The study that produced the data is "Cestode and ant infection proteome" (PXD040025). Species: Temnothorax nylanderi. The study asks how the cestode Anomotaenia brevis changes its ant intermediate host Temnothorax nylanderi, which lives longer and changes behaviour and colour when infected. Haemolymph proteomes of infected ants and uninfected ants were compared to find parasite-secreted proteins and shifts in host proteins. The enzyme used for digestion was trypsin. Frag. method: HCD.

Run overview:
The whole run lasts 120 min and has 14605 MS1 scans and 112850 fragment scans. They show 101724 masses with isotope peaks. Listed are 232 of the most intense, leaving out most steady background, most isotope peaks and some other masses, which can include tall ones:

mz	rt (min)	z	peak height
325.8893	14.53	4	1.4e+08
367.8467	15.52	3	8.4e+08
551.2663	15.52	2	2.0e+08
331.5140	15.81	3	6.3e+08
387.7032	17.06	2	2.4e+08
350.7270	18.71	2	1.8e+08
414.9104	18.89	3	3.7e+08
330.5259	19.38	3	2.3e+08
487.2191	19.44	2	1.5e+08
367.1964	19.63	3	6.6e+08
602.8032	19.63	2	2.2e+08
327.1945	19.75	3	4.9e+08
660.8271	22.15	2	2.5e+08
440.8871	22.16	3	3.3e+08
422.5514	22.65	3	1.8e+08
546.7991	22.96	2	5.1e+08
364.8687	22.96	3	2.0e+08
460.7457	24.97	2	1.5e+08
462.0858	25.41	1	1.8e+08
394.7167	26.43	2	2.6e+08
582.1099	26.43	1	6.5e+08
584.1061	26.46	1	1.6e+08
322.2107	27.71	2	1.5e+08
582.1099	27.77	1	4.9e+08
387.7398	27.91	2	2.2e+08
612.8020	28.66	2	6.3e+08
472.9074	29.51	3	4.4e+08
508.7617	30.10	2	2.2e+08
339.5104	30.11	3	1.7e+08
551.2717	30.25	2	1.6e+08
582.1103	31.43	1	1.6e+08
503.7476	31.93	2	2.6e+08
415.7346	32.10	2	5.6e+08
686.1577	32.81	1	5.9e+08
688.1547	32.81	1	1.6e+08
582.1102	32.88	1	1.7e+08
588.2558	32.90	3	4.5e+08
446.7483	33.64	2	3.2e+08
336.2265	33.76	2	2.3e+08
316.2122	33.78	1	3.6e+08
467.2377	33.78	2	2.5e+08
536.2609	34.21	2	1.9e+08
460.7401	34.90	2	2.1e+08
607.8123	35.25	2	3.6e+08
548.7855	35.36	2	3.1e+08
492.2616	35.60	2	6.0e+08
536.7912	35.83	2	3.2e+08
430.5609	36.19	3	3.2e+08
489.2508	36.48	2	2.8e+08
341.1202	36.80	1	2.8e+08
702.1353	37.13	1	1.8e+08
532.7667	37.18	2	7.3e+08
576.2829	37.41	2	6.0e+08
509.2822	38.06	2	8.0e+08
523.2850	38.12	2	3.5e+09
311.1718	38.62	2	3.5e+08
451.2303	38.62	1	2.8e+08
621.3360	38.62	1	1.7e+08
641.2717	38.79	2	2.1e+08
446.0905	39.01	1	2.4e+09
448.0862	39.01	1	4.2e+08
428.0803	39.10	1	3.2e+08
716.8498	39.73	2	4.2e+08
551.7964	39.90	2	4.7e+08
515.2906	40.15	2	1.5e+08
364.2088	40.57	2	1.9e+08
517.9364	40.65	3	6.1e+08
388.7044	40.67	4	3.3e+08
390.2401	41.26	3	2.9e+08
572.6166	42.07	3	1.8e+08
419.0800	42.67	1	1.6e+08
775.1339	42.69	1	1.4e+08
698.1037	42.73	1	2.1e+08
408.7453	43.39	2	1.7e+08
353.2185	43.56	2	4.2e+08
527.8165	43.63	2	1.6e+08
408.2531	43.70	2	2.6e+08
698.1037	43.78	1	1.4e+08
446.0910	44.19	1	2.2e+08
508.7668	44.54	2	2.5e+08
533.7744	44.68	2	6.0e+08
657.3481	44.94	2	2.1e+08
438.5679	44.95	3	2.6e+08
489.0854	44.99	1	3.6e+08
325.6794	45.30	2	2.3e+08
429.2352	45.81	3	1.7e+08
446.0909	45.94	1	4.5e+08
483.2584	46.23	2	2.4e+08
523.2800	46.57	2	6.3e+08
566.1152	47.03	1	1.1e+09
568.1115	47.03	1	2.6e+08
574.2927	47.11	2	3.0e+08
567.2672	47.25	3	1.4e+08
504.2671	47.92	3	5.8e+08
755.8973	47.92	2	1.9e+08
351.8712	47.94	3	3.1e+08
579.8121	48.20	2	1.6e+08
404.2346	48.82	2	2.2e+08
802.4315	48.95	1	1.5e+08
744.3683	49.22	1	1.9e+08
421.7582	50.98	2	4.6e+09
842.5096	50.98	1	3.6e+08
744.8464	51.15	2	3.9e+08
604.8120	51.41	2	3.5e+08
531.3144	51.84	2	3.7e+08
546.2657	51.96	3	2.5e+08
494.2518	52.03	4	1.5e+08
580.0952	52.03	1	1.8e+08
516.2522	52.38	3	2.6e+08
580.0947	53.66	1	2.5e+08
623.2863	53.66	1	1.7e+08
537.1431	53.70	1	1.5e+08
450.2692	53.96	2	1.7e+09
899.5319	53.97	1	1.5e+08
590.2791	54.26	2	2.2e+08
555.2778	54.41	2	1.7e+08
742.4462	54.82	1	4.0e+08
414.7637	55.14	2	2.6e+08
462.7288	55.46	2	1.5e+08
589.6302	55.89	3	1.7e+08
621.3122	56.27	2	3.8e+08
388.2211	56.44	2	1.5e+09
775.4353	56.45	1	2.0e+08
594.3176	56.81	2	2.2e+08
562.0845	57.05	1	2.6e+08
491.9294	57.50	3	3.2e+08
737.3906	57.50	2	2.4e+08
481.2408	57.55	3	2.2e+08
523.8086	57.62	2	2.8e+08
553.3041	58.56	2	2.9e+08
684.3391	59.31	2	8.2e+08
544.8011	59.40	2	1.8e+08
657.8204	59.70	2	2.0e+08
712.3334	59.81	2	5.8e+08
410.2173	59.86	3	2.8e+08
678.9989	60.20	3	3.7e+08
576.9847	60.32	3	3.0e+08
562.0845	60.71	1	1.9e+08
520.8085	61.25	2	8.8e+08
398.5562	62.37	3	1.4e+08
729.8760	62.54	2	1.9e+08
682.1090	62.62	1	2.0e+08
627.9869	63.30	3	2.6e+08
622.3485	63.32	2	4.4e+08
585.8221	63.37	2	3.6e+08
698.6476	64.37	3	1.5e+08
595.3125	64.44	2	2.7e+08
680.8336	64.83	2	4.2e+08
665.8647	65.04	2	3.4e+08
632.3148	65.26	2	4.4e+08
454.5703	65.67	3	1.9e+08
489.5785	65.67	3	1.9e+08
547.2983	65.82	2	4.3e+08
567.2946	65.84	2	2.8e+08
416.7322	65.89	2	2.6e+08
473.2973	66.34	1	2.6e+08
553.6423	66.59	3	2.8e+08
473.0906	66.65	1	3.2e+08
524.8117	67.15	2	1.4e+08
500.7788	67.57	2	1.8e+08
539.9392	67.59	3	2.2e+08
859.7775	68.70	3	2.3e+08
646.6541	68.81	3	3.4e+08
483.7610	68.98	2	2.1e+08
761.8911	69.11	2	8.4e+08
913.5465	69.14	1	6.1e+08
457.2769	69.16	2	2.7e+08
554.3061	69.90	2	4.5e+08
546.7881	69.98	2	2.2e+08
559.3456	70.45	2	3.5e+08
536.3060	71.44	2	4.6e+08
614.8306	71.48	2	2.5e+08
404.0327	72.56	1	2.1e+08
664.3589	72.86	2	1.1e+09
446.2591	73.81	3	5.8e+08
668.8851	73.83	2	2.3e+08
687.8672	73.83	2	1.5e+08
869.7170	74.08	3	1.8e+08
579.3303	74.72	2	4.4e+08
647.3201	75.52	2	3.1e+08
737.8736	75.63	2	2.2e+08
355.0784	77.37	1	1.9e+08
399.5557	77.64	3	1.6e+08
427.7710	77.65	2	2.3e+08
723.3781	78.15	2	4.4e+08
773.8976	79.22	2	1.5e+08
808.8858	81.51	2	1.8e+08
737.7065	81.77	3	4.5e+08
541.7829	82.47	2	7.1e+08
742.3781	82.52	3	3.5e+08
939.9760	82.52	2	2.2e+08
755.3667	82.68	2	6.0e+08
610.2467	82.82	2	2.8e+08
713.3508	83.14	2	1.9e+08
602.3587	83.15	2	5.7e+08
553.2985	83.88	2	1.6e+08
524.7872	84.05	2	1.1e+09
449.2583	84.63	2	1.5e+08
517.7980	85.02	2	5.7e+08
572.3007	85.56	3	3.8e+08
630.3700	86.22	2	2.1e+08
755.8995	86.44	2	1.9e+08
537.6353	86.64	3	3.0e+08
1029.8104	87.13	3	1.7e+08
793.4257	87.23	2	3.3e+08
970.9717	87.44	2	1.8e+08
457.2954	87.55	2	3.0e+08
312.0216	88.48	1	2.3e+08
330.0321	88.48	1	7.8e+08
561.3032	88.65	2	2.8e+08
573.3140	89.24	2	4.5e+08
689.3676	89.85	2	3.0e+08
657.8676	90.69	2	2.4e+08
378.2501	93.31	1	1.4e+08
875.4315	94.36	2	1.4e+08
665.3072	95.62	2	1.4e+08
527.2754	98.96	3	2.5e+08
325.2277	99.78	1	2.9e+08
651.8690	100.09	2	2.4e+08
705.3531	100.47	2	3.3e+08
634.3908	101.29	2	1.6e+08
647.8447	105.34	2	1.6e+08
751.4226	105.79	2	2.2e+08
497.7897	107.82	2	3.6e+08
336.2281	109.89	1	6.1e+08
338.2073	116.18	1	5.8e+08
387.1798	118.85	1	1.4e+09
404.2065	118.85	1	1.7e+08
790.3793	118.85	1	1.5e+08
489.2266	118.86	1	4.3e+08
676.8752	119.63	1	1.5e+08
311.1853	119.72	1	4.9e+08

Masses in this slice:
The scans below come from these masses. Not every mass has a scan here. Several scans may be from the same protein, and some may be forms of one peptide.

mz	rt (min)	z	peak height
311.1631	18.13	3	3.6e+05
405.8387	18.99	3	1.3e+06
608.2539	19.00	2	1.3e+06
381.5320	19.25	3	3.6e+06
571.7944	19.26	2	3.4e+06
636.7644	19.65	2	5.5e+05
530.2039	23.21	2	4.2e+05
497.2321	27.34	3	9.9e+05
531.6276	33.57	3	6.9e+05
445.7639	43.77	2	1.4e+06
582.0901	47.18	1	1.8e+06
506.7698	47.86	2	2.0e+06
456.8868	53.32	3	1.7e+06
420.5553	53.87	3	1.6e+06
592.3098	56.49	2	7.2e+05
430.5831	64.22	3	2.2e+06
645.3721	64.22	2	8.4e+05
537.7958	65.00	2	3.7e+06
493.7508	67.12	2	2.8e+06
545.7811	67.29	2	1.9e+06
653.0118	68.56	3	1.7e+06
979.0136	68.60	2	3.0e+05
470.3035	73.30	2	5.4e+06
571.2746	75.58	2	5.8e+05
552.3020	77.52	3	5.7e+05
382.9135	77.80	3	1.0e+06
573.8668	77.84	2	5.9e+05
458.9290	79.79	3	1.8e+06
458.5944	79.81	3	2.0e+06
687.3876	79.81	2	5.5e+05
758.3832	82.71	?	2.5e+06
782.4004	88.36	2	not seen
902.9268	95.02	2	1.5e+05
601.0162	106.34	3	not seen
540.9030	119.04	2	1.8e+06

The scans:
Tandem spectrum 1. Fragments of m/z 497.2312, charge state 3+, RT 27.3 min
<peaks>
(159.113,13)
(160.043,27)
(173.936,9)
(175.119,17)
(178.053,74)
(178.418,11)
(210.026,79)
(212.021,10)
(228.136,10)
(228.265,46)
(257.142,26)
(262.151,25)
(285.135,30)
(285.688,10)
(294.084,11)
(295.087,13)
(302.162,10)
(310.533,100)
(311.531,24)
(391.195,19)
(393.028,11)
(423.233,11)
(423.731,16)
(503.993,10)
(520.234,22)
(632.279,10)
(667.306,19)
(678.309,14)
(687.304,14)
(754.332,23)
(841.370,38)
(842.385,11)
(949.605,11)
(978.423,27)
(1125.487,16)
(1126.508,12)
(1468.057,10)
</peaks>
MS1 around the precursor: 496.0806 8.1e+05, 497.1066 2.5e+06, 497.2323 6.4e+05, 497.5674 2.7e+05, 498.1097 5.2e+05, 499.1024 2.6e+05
Candidate: VQHFHSSFEESR
Match probability: 99%
Source protein: Ester hydrolase C11orf54 homolog (LOC112461228, A0A6J1QIG2, Temnothorax curvispinosus)
Fragment assignments: 175.119 is y1 | 228.136 is b2 | 262.151 is y2 | 391.195 is y3 | 520.234 is y4 | 667.306 is y5 | 687.304 is y11-NH3^2 | 754.332 is y6 | 841.370 is y7 | 978.423 is y8 | 1125.487 is y9

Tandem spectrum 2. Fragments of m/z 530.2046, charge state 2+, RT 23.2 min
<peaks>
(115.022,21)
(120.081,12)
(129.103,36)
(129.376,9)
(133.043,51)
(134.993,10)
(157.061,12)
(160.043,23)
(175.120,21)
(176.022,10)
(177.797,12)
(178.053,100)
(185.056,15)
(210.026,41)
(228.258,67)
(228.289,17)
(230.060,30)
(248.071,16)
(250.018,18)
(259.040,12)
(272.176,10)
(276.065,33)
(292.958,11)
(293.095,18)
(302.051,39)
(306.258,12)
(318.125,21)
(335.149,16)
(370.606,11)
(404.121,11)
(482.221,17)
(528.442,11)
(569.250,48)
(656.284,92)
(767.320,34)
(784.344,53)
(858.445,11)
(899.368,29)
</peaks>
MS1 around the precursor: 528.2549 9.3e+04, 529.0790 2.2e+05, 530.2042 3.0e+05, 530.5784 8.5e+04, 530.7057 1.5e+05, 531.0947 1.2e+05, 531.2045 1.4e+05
Candidate: C(cam)DQSSFC(cam)R
Match probability: 99%
Source protein: Glucosidase II subunit alpha (LOC112464816, A0A6J1QYN0, Temnothorax curvispinosus)
Fragment assignments: 120.081 is F immonium | 133.043 is a1 | 175.120 is y1 | 248.071 is a2 | 276.065 is b2 | 318.125 is y2-NH3 | 335.149 is y2 | 404.121 is b3 | 482.221 is y3 | 569.250 is y4 | 656.284 is y5 | 767.320 is y6-NH3 | 784.344 is y6 | 899.368 is y7

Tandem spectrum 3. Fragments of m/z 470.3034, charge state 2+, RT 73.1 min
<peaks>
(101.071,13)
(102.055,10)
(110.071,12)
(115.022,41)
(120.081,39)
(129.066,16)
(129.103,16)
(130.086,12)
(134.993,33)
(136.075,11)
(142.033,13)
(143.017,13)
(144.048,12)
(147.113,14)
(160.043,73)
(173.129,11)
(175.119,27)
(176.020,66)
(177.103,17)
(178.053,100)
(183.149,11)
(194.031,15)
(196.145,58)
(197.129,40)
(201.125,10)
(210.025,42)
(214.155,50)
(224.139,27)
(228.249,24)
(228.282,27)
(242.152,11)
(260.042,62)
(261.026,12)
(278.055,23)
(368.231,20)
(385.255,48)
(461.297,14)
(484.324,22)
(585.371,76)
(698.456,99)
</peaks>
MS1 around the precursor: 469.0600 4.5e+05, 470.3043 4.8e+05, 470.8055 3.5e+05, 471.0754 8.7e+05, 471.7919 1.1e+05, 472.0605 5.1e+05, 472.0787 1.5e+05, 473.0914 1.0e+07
Candidate: QIITVPIR
Match probability: 99%
Source protein: Uncharacterized protein (DBV15_01238, A0A4S2KK16, Temnothorax longispinosus)
Fragment assignments: 101.071 is a1 | 175.119 is y1 | 214.155 is a2 | 224.139 is b2-H2O | 242.152 is b2 | 368.231 is y3-NH3 | 385.255 is y3 | 461.297 is parent-H2O^2 | 484.324 is y4 | 585.371 is y5 | 698.456 is y6

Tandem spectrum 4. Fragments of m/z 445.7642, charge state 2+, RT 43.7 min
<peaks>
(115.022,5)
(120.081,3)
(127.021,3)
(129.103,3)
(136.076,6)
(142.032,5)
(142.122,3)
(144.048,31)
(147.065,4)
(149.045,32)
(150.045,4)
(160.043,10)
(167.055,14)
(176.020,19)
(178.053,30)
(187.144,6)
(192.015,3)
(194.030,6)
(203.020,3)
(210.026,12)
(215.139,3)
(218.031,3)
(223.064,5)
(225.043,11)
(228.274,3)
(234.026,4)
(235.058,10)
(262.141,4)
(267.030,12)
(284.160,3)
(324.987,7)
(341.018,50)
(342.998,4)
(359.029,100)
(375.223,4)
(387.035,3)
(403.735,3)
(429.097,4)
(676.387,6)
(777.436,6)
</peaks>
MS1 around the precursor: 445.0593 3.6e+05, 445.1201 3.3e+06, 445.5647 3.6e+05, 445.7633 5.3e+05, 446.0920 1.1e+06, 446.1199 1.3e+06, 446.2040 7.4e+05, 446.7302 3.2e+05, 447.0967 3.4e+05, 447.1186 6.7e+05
Candidate: ITSTLIDK
Match probability: 90%
Source protein: Glucosidase II subunit alpha (LOC112464816, A0A6J1QYN0, Temnothorax curvispinosus)
Fragment assignments: 129.103 is y1-H2O | 187.144 is a2 | 215.139 is b2 | 262.141 is y2 | 284.160 is b3-H2O | 375.223 is y3 | 676.387 is y6 | 777.436 is y7

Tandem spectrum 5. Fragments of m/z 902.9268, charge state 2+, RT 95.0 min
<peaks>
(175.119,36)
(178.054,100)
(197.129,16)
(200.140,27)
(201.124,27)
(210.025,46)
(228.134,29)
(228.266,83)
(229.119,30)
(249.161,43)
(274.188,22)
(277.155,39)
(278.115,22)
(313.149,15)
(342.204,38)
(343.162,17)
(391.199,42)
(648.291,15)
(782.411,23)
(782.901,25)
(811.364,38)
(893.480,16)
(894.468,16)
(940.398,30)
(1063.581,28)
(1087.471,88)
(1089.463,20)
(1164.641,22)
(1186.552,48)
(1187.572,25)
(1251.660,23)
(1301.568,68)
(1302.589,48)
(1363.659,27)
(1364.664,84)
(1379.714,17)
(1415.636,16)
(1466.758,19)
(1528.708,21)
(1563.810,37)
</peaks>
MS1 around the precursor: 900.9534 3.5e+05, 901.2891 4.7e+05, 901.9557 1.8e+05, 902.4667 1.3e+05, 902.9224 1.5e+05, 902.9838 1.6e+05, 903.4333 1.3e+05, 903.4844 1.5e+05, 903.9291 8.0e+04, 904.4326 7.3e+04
Candidate: LYNLDVFEYETNER
Match probability: 99%
Source protein: Glucosidase II subunit alpha (LOC112464816, A0A6J1QYN0, Temnothorax curvispinosus)
Fragment assignments: 175.119 is y1 | 249.161 is a2 | 277.155 is b2 | 343.162 is int. NLD | 391.199 is b3 | 648.291 is y5 | 811.364 is y6 | 940.398 is y7 | 1087.471 is y8 | 1186.552 is y9 | 1301.568 is y10 | 1528.708 is y12

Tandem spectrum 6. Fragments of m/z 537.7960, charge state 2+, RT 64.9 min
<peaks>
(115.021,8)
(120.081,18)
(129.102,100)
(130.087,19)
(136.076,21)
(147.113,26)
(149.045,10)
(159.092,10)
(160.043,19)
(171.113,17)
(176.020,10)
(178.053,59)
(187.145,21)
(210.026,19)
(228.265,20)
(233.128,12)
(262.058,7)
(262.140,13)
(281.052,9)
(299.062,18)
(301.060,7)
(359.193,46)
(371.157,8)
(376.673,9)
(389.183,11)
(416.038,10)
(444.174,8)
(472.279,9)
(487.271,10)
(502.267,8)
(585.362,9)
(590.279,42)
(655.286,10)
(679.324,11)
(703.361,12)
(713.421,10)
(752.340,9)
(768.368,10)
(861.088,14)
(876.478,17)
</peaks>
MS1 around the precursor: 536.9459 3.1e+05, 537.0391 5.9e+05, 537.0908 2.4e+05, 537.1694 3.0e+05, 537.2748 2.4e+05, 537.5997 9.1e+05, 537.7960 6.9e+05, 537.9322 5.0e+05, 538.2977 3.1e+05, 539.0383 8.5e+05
Candidate: TPYQLLPDK
Match probability: 99%
Source protein: Glucosidase II subunit alpha (LOC112464816, A0A6J1QYN0, Temnothorax curvispinosus)
Fragment assignments: 129.102 is y1-H2O | 130.087 is y1-NH3 | 136.076 is Y immonium | 147.113 is y1 | 171.113 is a2 | 262.140 is y2 | 359.193 is y3 | 389.183 is int. PYQ | 472.279 is y4 | 487.271 is y8^2 | 502.267 is int. PYQL | 585.362 is y5 | 713.421 is y6 | 876.478 is y7

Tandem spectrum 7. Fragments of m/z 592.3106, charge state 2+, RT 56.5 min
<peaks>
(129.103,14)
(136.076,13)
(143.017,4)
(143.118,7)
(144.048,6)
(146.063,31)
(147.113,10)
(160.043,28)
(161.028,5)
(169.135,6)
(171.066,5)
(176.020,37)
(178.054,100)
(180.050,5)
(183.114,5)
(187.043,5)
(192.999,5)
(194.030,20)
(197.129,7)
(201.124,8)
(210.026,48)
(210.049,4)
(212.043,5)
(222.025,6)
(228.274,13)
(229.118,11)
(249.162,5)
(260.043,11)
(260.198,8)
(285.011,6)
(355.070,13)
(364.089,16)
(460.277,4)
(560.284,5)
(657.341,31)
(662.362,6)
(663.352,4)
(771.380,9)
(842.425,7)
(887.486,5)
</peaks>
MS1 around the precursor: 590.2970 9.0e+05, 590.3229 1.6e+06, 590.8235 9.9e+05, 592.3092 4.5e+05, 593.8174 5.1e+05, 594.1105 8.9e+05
Candidate: IDIANPPQGMK
Match probability: 99%
Source protein: Glucosidase II subunit alpha (LOC112464816, A0A6J1QYN0, Temnothorax curvispinosus)
Fragment assignments: 129.103 is y1-H2O | 147.113 is y1 | 201.124 is a2 | 229.118 is b2 | 560.284 is y5 | 657.341 is y6 | 771.380 is y7 | 842.425 is y8

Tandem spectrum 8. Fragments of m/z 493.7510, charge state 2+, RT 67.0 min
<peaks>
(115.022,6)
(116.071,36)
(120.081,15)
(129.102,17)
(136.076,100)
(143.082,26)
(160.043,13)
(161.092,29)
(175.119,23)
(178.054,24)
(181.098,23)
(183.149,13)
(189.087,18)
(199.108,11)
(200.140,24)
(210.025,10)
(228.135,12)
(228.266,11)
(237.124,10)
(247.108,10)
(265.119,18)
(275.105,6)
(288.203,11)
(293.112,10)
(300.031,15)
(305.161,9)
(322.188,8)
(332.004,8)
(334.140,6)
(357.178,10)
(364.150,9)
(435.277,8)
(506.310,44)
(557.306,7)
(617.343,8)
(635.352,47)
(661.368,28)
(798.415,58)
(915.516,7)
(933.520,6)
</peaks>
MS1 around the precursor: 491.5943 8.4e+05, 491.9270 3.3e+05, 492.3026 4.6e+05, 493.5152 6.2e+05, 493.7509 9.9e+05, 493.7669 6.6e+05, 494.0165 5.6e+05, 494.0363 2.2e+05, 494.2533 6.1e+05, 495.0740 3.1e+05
Candidate: STYEALFR
Match probability: 99%
Source protein: Glucosidase II subunit alpha (LOC112464816, A0A6J1QYN0, Temnothorax curvispinosus)
Fragment assignments: 120.081 is F immonium | 136.076 is Y immonium | 161.092 is a2 | 175.119 is y1 | 189.087 is b2 | 237.124 is int. TY-CO | 247.108 is int. TY-H2O | 265.119 is int. TY | 275.105 is int. YE-H2O | 293.112 is int. YE | 305.161 is y2-NH3 | 322.188 is y2 | 334.140 is b3-H2O | 364.150 is int. YEA | 435.277 is y3 | 506.310 is y4 | 617.343 is y5-H2O | 635.352 is y5 | 798.415 is y6

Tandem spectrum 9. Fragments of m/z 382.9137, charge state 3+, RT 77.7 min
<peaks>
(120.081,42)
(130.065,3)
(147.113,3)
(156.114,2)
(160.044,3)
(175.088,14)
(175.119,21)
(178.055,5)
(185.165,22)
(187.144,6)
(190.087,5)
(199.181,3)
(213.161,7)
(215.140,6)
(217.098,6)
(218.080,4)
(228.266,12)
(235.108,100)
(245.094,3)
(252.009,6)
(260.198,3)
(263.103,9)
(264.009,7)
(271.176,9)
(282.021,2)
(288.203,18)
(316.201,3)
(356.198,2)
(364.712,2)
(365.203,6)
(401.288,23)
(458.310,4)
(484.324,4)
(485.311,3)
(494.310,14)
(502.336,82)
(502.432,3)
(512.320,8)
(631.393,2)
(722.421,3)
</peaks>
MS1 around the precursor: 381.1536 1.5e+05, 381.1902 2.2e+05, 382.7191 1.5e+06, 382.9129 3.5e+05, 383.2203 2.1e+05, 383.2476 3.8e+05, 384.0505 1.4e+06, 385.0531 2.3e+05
Candidate: LVVIIDPHIK
Match probability: 90%
Source protein: Glucosidase II subunit alpha (LOC112464816, A0A6J1QYN0, Temnothorax curvispinosus)
Fragment assignments: 147.113 is y1 | 185.165 is a2 | 213.161 is b2 | 260.198 is y2 | 494.310 is y4 | 722.421 is y6

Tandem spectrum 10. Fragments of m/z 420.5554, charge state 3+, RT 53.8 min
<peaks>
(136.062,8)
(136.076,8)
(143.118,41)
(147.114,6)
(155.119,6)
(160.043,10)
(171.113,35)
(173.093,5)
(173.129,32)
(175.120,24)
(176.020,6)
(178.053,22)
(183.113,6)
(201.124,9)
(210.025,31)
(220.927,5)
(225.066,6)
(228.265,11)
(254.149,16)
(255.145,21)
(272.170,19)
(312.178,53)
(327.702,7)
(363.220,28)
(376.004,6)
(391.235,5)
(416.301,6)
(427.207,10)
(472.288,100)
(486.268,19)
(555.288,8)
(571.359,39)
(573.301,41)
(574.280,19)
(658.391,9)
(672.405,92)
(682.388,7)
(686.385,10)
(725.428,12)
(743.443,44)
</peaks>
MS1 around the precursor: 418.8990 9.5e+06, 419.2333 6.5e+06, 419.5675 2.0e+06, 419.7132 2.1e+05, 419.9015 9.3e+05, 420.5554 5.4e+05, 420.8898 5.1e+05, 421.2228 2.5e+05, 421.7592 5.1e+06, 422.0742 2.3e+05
Candidate: TRIDSLFDHR
Match probability: 99%
Source protein: Uncharacterized protein (DBV15_01238, A0A4S2KK16, Temnothorax longispinosus)
Fragment assignments: 175.120 is y1 | 312.178 is y2 | 427.207 is y3 | 486.268 is b4 | 555.288 is b5-H2O | 573.301 is b5 | 574.280 is y4 | 658.391 is a6 | 686.385 is b6

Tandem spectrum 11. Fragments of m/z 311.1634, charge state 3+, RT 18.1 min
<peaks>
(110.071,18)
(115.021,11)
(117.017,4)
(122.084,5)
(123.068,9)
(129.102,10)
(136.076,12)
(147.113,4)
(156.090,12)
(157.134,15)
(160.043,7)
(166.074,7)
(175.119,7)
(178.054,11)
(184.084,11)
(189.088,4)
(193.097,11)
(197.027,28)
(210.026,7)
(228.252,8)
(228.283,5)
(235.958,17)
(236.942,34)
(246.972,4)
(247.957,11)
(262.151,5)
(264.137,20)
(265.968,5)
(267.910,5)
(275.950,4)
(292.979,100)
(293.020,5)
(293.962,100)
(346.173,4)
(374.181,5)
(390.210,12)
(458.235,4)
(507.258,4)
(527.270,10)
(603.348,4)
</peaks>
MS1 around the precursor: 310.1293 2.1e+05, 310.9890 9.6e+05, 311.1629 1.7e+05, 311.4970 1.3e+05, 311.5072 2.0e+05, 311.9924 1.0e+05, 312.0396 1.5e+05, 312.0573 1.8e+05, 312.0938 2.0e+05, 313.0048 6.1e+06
Candidate: ALGYHQSR
Match probability: 99%
Source protein: Glucosidase II subunit alpha (LOC112464816, A0A6J1QYN0, Temnothorax curvispinosus)
Fragment assignments: 110.071 is H immonium | 123.068 is y2-NH3^2 | 136.076 is Y immonium | 157.134 is a2 | 175.119 is y1 | 262.151 is y2 | 264.137 is y4^2 | 374.181 is y6^2 | 390.210 is y3 | 527.270 is y4

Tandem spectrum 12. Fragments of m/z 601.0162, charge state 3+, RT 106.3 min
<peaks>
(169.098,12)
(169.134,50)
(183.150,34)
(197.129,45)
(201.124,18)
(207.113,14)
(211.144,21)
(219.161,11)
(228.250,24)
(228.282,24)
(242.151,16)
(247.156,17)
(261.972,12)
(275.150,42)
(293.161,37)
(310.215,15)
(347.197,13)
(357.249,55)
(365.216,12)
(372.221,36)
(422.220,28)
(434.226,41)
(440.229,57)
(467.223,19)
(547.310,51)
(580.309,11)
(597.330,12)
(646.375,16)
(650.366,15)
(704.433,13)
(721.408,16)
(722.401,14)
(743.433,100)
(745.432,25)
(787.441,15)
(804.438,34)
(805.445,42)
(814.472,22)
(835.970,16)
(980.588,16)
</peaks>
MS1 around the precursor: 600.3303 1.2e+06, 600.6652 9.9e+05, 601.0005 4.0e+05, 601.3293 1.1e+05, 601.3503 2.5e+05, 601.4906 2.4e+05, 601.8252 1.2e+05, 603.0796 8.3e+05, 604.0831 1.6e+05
Candidate: IQSLEHIYLFSLPIK
Match probability: 45%
Competing matches: another sequence or form (prob. 55%)
Source protein: Small ribosomal subunit protein uS5 (LOC112452077, A0A6J1PED0, Temnothorax curvispinosus), if the peptide is right
Fragment assignments: 242.151 is b2 | 357.249 is y3 | 704.433 is y6 | 804.438 is b7-NH3 | 835.970 is y14-NH3^2 | 980.588 is y8

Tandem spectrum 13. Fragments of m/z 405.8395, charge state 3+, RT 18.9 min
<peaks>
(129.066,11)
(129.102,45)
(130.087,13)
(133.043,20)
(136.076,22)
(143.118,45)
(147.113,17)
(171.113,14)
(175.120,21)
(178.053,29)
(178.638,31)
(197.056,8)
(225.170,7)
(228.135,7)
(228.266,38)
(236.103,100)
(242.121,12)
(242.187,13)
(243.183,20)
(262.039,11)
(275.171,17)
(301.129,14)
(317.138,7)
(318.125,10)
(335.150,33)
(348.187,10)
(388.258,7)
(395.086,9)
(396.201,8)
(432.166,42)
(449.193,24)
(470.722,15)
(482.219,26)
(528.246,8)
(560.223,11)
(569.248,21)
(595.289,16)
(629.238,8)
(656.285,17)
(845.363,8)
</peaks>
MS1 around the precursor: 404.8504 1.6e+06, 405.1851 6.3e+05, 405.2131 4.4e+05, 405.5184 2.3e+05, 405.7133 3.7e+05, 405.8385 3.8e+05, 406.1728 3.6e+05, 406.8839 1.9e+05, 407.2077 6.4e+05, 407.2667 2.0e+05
Compared with scan 2, this peptide measures about 156.10 Da heavier. The peaks in common include that scan's y1, y2, y3, y4 and y5. Shifted by that mass: that scan's b2 to 432.166 (b3 here), b3 to 560.223 (b4 here).
Candidate: RC(cam)DQSSFC(cam)R
Match probability: 99%
Source protein: Glucosidase II subunit alpha (LOC112464816, A0A6J1QYN0, Temnothorax curvispinosus)
Fragment assignments: 133.043 is C(cam) immonium | 175.120 is y1 | 317.138 is b2 | 318.125 is y2-NH3 | 335.150 is y2 | 432.166 is b3 | 482.219 is y3 | 560.223 is b4 | 569.248 is y4 | 629.238 is b5-H2O | 656.285 is y5

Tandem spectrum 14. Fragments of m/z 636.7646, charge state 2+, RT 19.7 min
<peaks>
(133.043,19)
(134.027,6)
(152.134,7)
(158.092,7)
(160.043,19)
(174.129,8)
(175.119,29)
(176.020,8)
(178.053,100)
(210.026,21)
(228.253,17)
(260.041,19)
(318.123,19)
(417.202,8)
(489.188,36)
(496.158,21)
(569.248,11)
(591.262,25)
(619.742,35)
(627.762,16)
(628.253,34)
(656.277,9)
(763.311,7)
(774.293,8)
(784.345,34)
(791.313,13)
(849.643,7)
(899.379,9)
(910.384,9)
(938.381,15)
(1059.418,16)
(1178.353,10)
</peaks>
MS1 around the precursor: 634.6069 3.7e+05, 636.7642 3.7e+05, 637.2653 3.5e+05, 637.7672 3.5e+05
Against scan 13, this peptide measures about 57.02 Da heavier. The peaks in common include scan 13's y1, y4 and y5. Shifted by that mass: that scan's b3 to 489.188.
Candidate: (cam)-RC(cam)DQSSFC(cam)R
Match probability: 90%
Source protein: Glucosidase II subunit alpha (LOC112464816, A0A6J1QYN0, Temnothorax curvispinosus)
Fragment assignments: 133.043 is C(cam) immonium | 158.092 is y1-NH3 | 175.119 is y1 | 318.123 is y2-NH3 | 489.188 is b3 | 569.248 is y4 | 627.762 is parent-H2O^2 | 628.253 is parent-NH3^2 | 656.277 is y5 | 774.293 is b6-NH3 | 784.345 is y6 | 791.313 is b6 | 899.379 is y7 | 910.384 is a7 | 938.381 is b7

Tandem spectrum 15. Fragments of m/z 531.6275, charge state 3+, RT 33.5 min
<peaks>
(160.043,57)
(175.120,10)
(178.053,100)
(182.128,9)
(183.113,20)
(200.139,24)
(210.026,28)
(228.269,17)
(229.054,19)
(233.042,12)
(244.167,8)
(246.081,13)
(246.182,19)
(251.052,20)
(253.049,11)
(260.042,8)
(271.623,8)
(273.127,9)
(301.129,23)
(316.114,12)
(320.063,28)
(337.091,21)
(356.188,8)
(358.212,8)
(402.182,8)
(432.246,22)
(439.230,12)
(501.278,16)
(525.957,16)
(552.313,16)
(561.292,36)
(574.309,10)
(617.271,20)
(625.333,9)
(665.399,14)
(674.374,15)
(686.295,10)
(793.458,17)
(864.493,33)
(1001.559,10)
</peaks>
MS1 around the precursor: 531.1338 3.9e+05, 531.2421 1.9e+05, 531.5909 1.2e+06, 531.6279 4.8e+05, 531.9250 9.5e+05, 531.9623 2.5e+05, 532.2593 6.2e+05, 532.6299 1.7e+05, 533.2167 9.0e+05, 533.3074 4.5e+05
Candidate: QVVQHHAQLIYTR
Match probability: 99%
Source protein: 40S ribosomal protein S25 (LOC112464860, A0A6J1QZU9, Temnothorax curvispinosus)
Fragment assignments: 175.120 is y1 | 200.139 is a2 | 356.188 is b6-H2O^2 | 439.230 is y3 | 501.278 is y8^2 | 525.957 is parent-NH3^3 | 552.313 is y4 | 561.292 is y9-NH3^2 | 574.309 is b5-H2O | 625.333 is y10-NH3^2 | 665.399 is y5 | 674.374 is y11-H2O^2 | 793.458 is y6 | 864.493 is y7 | 1001.559 is y8

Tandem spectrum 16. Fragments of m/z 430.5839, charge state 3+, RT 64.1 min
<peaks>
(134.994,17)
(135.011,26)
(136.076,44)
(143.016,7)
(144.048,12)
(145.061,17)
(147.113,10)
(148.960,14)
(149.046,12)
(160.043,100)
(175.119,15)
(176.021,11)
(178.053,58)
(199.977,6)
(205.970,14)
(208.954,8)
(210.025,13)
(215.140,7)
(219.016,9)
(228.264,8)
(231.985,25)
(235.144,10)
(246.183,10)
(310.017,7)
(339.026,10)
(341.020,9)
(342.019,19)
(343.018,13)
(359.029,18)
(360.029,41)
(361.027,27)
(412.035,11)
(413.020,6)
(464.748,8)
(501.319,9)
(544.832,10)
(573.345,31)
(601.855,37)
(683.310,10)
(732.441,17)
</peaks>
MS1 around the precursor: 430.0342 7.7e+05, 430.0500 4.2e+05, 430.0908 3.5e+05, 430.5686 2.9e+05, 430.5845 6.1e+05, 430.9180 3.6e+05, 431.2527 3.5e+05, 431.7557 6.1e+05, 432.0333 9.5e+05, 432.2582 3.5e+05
Candidate: SGGSLRPFVLTR
Match probability: 99%
Source protein: Glucosidase II subunit alpha (LOC112464816, A0A6J1QYN0, Temnothorax curvispinosus)
Fragment assignments: 145.061 is b2 | 175.119 is y1 | 501.319 is y8^2 | 544.832 is y9^2 | 573.345 is y10^2 | 601.855 is y11^2 | 732.441 is y6

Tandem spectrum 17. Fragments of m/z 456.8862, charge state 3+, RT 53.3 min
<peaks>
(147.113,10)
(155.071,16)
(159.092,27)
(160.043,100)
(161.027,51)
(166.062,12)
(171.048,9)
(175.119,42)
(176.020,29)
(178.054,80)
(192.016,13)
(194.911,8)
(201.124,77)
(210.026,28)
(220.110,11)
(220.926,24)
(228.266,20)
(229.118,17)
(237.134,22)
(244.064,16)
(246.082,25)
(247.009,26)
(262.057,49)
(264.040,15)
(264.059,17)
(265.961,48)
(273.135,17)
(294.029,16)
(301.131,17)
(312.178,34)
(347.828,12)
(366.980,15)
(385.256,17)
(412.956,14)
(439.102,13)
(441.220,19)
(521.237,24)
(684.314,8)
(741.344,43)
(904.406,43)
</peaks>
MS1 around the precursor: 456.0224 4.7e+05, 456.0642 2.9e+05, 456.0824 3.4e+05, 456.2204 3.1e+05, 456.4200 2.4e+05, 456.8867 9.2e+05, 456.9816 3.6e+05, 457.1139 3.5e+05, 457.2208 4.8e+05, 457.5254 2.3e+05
Candidate: DLVHYGGWEHR
Match probability: 99%
Source protein: Glucosidase II subunit alpha (LOC112464816, A0A6J1QYN0, Temnothorax curvispinosus)
Fragment assignments: 159.092 is W immonium | 175.119 is y1 | 201.124 is a2 | 229.118 is b2 | 301.131 is int. GGW | 312.178 is y2 | 347.828 is y8^3 | 441.220 is y3 | 521.237 is y8^2 | 741.344 is y6 | 904.406 is y7

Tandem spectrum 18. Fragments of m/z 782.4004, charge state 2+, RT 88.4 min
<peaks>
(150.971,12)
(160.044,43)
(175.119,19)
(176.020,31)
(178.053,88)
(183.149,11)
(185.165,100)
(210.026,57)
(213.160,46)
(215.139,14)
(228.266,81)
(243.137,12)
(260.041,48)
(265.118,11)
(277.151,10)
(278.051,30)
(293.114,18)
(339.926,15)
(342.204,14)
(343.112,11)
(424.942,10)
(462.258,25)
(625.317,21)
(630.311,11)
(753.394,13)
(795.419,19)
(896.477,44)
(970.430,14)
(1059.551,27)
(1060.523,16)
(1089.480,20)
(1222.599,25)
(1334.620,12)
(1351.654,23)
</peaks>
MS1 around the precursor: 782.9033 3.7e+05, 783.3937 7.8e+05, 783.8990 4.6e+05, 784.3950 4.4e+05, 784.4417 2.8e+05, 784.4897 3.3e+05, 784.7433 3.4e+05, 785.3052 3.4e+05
Candidate: VIEYYTGLYSLDK
Match probability: 99%
Source protein: Glucosidase II subunit alpha (LOC112464816, A0A6J1QYN0, Temnothorax curvispinosus)
Fragment assignments: 185.165 is a2 | 213.160 is b2 | 342.204 is b3 | 462.258 is y4 | 625.317 is y5 | 795.419 is y7 | 896.477 is y8 | 1059.551 is y9 | 1222.599 is y10 | 1334.620 is y11-NH3 | 1351.654 is y11

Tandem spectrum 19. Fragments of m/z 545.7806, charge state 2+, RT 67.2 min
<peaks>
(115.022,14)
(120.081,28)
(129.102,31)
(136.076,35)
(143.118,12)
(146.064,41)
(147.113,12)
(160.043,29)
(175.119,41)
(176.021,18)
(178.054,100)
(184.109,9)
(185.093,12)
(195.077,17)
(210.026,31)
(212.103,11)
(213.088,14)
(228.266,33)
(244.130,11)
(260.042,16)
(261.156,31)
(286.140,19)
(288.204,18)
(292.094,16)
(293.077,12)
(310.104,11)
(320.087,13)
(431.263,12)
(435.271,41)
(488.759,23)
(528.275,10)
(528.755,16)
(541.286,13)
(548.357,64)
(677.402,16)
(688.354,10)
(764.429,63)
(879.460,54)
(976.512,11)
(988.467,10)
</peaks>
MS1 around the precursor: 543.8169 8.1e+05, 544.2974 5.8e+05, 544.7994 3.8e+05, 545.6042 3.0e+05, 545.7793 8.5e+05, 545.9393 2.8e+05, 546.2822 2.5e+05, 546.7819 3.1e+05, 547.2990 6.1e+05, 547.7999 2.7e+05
Candidate: NPDSELFIR
Match probability: 99%
Source protein: Glucosidase II subunit alpha (LOC112464816, A0A6J1QYN0, Temnothorax curvispinosus)
Fragment assignments: 120.081 is F immonium | 175.119 is y1 | 184.109 is a2 | 185.093 is int. PD-CO | 195.077 is b2-NH3 | 212.103 is b2 | 213.088 is int. PD | 288.204 is y2 | 310.104 is b3-NH3 | 435.271 is y3 | 488.759 is y8^2 | 548.357 is y4 | 677.402 is y5 | 764.429 is y6 | 879.460 is y7 | 976.512 is y8

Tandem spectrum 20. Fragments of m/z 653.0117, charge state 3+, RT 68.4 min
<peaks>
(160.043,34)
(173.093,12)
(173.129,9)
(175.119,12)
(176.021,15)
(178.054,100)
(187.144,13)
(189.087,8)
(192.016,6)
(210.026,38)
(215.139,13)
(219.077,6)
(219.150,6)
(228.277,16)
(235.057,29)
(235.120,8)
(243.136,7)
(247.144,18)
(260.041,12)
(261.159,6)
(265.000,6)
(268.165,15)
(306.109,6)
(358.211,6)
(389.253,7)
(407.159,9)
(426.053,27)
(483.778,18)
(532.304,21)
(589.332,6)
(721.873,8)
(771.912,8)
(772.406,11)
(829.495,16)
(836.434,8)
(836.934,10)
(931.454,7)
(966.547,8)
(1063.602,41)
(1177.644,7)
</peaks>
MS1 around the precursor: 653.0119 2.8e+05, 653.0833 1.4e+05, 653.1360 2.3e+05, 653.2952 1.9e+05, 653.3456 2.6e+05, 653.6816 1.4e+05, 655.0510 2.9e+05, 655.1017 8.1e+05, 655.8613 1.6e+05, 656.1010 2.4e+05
Candidate: ATLETTYNPHNNVLTIR
Match probability: 99%
Source protein: Glucosidase II subunit alpha (LOC112464816, A0A6J1QYN0, Temnothorax curvispinosus)
Fragment assignments: 173.093 is b2 | 175.119 is y1 | 268.165 is b3-H2O | 389.253 is y3 | 483.778 is y8^2 | 532.304 is y9^2 | 589.332 is y10^2 | 771.912 is y13^2 | 829.495 is y7 | 836.434 is y14^2 | 836.934 is y14^2+i | 966.547 is y8 | 1063.602 is y9 | 1177.644 is y10

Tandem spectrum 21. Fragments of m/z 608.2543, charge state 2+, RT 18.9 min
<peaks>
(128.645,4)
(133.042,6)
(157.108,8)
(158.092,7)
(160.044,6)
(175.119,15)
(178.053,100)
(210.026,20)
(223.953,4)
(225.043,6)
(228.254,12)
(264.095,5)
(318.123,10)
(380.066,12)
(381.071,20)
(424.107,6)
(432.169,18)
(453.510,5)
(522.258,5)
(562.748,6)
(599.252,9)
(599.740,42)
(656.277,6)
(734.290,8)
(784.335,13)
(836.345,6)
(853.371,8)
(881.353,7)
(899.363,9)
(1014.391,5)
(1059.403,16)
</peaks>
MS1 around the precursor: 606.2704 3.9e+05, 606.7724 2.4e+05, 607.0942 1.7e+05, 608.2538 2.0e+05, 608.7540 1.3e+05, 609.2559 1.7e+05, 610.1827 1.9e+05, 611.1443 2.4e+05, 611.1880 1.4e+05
The same neutral mass as scan 13, at another charge and at about the same time. Shared peaks include scan 13's b3, y1 and y5.
Candidate: RC(cam)DQSSFC(cam)R
Match probability: 99%
Source protein: Glucosidase II subunit alpha (LOC112464816, A0A6J1QYN0, Temnothorax curvispinosus)
Fragment assignments: 133.042 is C(cam) immonium | 157.108 is y1-H2O | 158.092 is y1-NH3 | 175.119 is y1 | 318.123 is y2-NH3 | 432.169 is b3 | 599.252 is parent-H2O^2 | 599.740 is parent-NH3^2 | 656.277 is y5 | 734.290 is b6 | 784.335 is y6 | 881.353 is b7 | 899.363 is y7 | 1059.403 is y8

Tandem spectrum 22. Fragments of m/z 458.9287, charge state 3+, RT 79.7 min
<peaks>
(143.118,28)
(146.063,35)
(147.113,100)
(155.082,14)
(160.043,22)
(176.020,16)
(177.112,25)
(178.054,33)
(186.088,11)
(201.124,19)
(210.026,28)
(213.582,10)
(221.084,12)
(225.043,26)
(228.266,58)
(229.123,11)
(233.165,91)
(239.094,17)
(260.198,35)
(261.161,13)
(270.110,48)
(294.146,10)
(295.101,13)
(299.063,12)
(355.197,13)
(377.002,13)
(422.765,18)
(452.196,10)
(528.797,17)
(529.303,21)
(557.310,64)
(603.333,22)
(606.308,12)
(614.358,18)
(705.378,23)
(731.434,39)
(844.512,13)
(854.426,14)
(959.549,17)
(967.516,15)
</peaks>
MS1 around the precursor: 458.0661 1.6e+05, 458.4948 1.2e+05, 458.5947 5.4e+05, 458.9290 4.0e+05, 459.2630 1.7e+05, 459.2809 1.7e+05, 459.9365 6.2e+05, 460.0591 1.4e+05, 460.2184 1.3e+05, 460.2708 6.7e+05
Candidate: FLGPDLKDEVLK via the M+1 peak
Match probability: 99%
Source protein: Small ribosomal subunit protein uS5 (LOC112452077, A0A6J1PED0, Temnothorax curvispinosus)
Fragment assignments: 147.113 is y1 | 155.082 is int. GP | 233.165 is a2 | 260.198 is y2 | 261.161 is b2 | 270.110 is int. GPD | 422.765 is y7^2 | 528.797 is y9^2 | 529.303 is y9^2+i | 557.310 is y10^2 | 603.333 is y5 | 731.434 is y6 | 844.512 is y7 | 959.549 is y8

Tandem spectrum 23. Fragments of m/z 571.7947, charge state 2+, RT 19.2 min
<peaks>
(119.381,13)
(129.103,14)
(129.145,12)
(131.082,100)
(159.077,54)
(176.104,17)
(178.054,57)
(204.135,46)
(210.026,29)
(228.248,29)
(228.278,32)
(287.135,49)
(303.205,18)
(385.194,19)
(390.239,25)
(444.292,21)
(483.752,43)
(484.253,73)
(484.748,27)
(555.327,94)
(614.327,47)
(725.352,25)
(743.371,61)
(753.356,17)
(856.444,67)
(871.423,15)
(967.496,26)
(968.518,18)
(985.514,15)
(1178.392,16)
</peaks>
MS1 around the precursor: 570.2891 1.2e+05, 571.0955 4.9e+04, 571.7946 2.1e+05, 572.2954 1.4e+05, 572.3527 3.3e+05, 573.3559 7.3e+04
Candidate: SAQLESHSVGK
Match probability: 99%
Source protein: Glucosidase II subunit alpha (LOC112464816, A0A6J1QYN0, Temnothorax curvispinosus)
Fragment assignments: 129.103 is y1-H2O | 131.082 is a2 | 159.077 is b2 | 204.135 is y2 | 287.135 is b3 | 303.205 is y3 | 390.239 is y4 | 483.752 is y9-H2O^2 | 484.253 is y9-NH3^2 | 614.327 is y6 | 725.352 is y7-H2O | 743.371 is y7 | 753.356 is b7 | 856.444 is y8 | 967.496 is y9-NH3

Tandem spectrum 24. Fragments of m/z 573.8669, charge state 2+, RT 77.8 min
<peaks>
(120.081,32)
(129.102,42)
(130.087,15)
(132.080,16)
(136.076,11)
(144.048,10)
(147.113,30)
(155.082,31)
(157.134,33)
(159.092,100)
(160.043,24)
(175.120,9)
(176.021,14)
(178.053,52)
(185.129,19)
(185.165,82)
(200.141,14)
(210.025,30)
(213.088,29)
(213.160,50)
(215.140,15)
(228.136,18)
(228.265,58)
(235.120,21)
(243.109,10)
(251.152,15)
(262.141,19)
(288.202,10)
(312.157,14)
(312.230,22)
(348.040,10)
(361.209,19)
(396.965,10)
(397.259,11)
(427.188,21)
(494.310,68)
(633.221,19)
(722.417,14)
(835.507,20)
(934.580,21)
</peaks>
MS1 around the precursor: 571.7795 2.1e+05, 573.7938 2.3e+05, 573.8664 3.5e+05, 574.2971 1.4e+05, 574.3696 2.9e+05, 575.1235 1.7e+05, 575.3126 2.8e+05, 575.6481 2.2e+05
The same neutral mass as scan 9, in a different charge state and at about the same time. Recurring here: scan 9's b2, y1, y4 and y6.
Candidate: LVVIIDPHIK
Match probability: 99%
Source protein: Glucosidase II subunit alpha (LOC112464816, A0A6J1QYN0, Temnothorax curvispinosus)
Fragment assignments: 129.102 is y1-H2O | 130.087 is y1-NH3 | 147.113 is y1 | 185.165 is a2 | 213.160 is b2 | 312.230 is b3 | 397.259 is y3 | 494.310 is y4 | 722.417 is y6 | 835.507 is y7 | 934.580 is y8

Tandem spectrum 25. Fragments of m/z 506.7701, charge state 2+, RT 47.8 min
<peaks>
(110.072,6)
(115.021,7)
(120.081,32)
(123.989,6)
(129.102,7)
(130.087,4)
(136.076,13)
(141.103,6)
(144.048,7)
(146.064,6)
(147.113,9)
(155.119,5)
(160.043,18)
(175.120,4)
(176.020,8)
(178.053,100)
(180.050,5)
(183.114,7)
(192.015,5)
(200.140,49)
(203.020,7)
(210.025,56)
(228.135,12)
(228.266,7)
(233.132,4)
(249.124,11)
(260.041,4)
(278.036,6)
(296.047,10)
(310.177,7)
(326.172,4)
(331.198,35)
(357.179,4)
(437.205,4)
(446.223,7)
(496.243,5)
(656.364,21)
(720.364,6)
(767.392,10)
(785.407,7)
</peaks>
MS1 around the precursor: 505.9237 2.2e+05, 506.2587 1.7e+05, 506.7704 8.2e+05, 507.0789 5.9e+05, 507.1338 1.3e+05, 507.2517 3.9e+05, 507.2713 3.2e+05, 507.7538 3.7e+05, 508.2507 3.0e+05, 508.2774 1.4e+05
Candidate: (cam)-GIEPLDPSK
Match probability: 65%
Competing matches: another sequence or form (prob. 35%)
Source protein: Ester hydrolase C11orf54 homolog (LOC112461228, A0A6J1QIG2, Temnothorax curvispinosus), if the peptide is right
Fragment assignments: 129.102 is y1-H2O | 130.087 is y1-NH3 | 147.113 is y1 | 200.140 is a2 | 228.135 is b2 | 326.172 is int. PLD | 331.198 is y3 | 357.179 is b3 | 446.223 is y4 | 656.364 is y6 | 767.392 is y7-H2O | 785.407 is y7

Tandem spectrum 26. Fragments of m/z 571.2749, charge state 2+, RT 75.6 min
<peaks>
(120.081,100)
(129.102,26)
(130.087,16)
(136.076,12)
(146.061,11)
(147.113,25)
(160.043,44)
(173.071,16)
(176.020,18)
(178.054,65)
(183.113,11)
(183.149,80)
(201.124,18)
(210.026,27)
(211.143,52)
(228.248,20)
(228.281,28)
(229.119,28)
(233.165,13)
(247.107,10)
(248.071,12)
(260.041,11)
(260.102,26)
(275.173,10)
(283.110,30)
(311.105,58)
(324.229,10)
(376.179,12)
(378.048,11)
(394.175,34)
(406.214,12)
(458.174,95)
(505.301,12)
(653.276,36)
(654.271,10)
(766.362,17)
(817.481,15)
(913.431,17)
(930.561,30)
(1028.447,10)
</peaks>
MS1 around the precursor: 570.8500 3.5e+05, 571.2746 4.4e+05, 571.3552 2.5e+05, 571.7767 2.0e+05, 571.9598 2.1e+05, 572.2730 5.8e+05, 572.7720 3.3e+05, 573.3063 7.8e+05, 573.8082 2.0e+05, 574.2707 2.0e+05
Candidate: LDFISC(cam)MQK
Match probability: 99%
Source protein: Ester hydrolase C11orf54 homolog (LOC112461228, A0A6J1QIG2, Temnothorax curvispinosus)
Fragment assignments: 120.081 is F immonium | 129.102 is y1-H2O | 130.087 is y1-NH3 | 147.113 is y1 | 201.124 is a2 | 229.119 is b2 | 275.173 is y2 | 406.214 is y3 | 653.276 is y5 | 766.362 is y6 | 913.431 is y7

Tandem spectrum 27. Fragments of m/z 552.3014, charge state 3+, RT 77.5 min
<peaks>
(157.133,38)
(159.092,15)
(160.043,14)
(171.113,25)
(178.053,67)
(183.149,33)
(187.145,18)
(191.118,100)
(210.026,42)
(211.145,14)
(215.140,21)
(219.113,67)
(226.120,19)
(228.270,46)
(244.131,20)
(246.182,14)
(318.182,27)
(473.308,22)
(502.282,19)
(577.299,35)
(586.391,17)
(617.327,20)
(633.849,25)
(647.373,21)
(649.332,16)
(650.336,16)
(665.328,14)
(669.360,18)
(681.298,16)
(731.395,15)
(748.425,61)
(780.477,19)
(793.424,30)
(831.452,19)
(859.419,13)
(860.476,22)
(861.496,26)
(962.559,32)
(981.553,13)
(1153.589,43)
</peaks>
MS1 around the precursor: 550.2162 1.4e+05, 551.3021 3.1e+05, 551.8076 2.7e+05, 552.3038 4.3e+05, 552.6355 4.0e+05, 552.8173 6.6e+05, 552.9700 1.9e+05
Candidate: AFVAIGDSNGHIGLGVK
Match probability: 99%
Source protein: Small ribosomal subunit protein uS5 (LOC112452077, A0A6J1PED0, Temnothorax curvispinosus)
Fragment assignments: 191.118 is a2 | 219.113 is b2 | 246.182 is y2 | 318.182 is b3 | 473.308 is y5 | 577.299 is y12^2 | 586.391 is y6 | 633.849 is y13^2 | 669.360 is y14^2 | 780.477 is y8 | 981.553 is y10 | 1153.589 is y12

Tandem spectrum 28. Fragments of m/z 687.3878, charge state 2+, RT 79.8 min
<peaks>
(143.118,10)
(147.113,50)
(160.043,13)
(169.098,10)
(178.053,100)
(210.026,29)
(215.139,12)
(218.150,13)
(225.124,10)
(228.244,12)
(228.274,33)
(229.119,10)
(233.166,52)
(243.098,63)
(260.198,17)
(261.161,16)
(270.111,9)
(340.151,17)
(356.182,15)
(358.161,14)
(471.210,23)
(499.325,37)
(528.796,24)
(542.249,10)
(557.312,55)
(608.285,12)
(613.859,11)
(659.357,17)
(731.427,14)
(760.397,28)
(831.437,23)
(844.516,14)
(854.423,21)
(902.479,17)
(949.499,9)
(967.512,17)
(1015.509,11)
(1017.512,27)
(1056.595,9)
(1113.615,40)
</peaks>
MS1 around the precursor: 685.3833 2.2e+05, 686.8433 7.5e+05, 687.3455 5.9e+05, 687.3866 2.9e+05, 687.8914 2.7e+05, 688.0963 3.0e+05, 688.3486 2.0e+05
Candidate: FLGPDLKDEVLK
Match probability: 99%
Source protein: Small ribosomal subunit protein uS5 (LOC112452077, A0A6J1PED0, Temnothorax curvispinosus)
Fragment assignments: 147.113 is y1 | 233.166 is a2 | 260.198 is y2 | 261.161 is b2 | 270.111 is int. GPD | 528.796 is y9^2 | 557.312 is y10^2 | 613.859 is y11^2 | 731.427 is y6 | 844.516 is y7 | 1015.509 is b9 | 1056.595 is y9 | 1113.615 is y10

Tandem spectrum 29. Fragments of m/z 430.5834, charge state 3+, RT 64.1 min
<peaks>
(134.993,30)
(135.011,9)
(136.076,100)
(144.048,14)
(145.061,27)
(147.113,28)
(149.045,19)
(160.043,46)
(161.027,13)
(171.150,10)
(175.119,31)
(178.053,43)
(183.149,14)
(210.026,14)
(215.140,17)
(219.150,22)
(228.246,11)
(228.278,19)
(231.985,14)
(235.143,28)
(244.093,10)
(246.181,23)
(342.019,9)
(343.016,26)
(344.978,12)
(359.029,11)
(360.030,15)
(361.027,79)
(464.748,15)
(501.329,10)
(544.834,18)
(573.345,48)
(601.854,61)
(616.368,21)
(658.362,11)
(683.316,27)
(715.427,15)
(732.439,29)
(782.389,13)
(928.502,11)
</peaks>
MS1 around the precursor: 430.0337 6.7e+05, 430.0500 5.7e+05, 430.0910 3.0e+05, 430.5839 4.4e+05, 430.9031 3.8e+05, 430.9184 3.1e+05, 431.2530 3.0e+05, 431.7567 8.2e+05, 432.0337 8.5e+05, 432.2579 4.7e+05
Same precursor as scan 16 and at about the same time. Recurring here: scan 16's b2, y1, y6, y9^2, y10^2 and y11^2.
Candidate: SGGSLRPFVLTR
Match probability: 90%
Source protein: Glucosidase II subunit alpha (LOC112464816, A0A6J1QYN0, Temnothorax curvispinosus)
Fragment assignments: 145.061 is b2 | 175.119 is y1 | 544.834 is y9^2 | 573.345 is y10^2 | 601.854 is y11^2 | 732.439 is y6

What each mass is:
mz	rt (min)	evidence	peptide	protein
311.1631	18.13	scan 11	ALGYHQSR	Glucosidase II subunit alpha (A0A6J1QYN0)
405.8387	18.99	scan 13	RC(cam)DQSSFC(cam)R	Glucosidase II subunit alpha (A0A6J1QYN0)
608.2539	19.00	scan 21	RC(cam)DQSSFC(cam)R	Glucosidase II subunit alpha (A0A6J1QYN0)
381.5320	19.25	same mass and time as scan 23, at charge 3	SAQLESHSVGK	Glucosidase II subunit alpha (A0A6J1QYN0)
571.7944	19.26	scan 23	SAQLESHSVGK	Glucosidase II subunit alpha (A0A6J1QYN0)
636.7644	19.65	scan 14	(cam)-RC(cam)DQSSFC(cam)R	Glucosidase II subunit alpha (A0A6J1QYN0)
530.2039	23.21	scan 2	C(cam)DQSSFC(cam)R	Glucosidase II subunit alpha (A0A6J1QYN0)
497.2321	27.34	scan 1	VQHFHSSFEESR	Ester hydrolase C11orf54 homolog (A0A6J1QIG2)
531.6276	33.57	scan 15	QVVQHHAQLIYTR	40S ribosomal protein S25 (A0A6J1QZU9)
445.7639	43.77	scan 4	ITSTLIDK	Glucosidase II subunit alpha (A0A6J1QYN0)
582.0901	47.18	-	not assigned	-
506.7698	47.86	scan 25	(cam)-GIEPLDPSK (uncertain)	Ester hydrolase C11orf54 homolog (A0A6J1QIG2), if the peptide is right
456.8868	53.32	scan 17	DLVHYGGWEHR	Glucosidase II subunit alpha (A0A6J1QYN0)
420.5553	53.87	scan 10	TRIDSLFDHR	Uncharacterized protein (A0A4S2KK16)
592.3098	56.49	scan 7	IDIANPPQGMK	Glucosidase II subunit alpha (A0A6J1QYN0)
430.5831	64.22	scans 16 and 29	SGGSLRPFVLTR	Glucosidase II subunit alpha (A0A6J1QYN0)
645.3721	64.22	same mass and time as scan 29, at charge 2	SGGSLRPFVLTR	Glucosidase II subunit alpha (A0A6J1QYN0)
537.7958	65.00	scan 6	TPYQLLPDK	Glucosidase II subunit alpha (A0A6J1QYN0)
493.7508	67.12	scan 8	STYEALFR	Glucosidase II subunit alpha (A0A6J1QYN0)
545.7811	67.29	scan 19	NPDSELFIR	Glucosidase II subunit alpha (A0A6J1QYN0)
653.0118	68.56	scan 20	ATLETTYNPHNNVLTIR	Glucosidase II subunit alpha (A0A6J1QYN0)
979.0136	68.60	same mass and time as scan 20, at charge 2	ATLETTYNPHNNVLTIR	Glucosidase II subunit alpha (A0A6J1QYN0)
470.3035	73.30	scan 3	QIITVPIR	Uncharacterized protein (A0A4S2KK16)
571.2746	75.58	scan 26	LDFISC(cam)MQK	Ester hydrolase C11orf54 homolog (A0A6J1QIG2)
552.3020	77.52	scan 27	AFVAIGDSNGHIGLGVK	Small ribosomal subunit protein uS5 (A0A6J1PED0)
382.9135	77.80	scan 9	LVVIIDPHIK	Glucosidase II subunit alpha (A0A6J1QYN0)
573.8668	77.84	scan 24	LVVIIDPHIK	Glucosidase II subunit alpha (A0A6J1QYN0)
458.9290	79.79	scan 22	FLGPDLKDEVLK via the M+1 peak	Small ribosomal subunit protein uS5 (A0A6J1PED0)
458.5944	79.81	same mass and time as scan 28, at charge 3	FLGPDLKDEVLK	Small ribosomal subunit protein uS5 (A0A6J1PED0)
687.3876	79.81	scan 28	FLGPDLKDEVLK	Small ribosomal subunit protein uS5 (A0A6J1PED0)
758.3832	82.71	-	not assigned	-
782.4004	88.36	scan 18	VIEYYTGLYSLDK	Glucosidase II subunit alpha (A0A6J1QYN0)
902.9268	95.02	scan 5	LYNLDVFEYETNER	Glucosidase II subunit alpha (A0A6J1QYN0)
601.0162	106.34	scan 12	IQSLEHIYLFSLPIK (only a guess)	Small ribosomal subunit protein uS5 (A0A6J1PED0), if the peptide is right
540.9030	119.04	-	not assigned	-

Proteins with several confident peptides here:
- Scans 1 and 26: 2 peptides of Ester hydrolase C11orf54 homolog (LOC112461228, A0A6J1QIG2, Temnothorax curvispinosus). These scans cover residues 220-228 and 301-312 of its 353 residues. Scan 25 may belong here too.
- Scans 2, 4, 5, 6, 7, 8, 9, 11, 13, 14, 16, 17, 18, 19, 20, 21, 23, 24 and 29: 15 peptides of Glucosidase II subunit alpha (LOC112464816, A0A6J1QYN0, Temnothorax curvispinosus). These scans cover residues 46-54, 64-72, 276-289, 389-396, 459-468, 513-525, 555-565, 578-585, 587-598, 650-658, 868-875 and 888-926 of its 942 residues.
- Scans 3 and 10: 2 peptides of Uncharacterized protein (DBV15_01238, A0A4S2KK16, Temnothorax longispinosus). These scans cover residues 55-64 and 99-106 of its 123 residues.
- Scans 22, 27 and 28: 2 peptides of Small ribosomal subunit protein uS5 (LOC112452077, A0A6J1PED0, Temnothorax curvispinosus). These scans cover residues 87-98 and 116-132 of its 277 residues. Scan 12 may belong here too.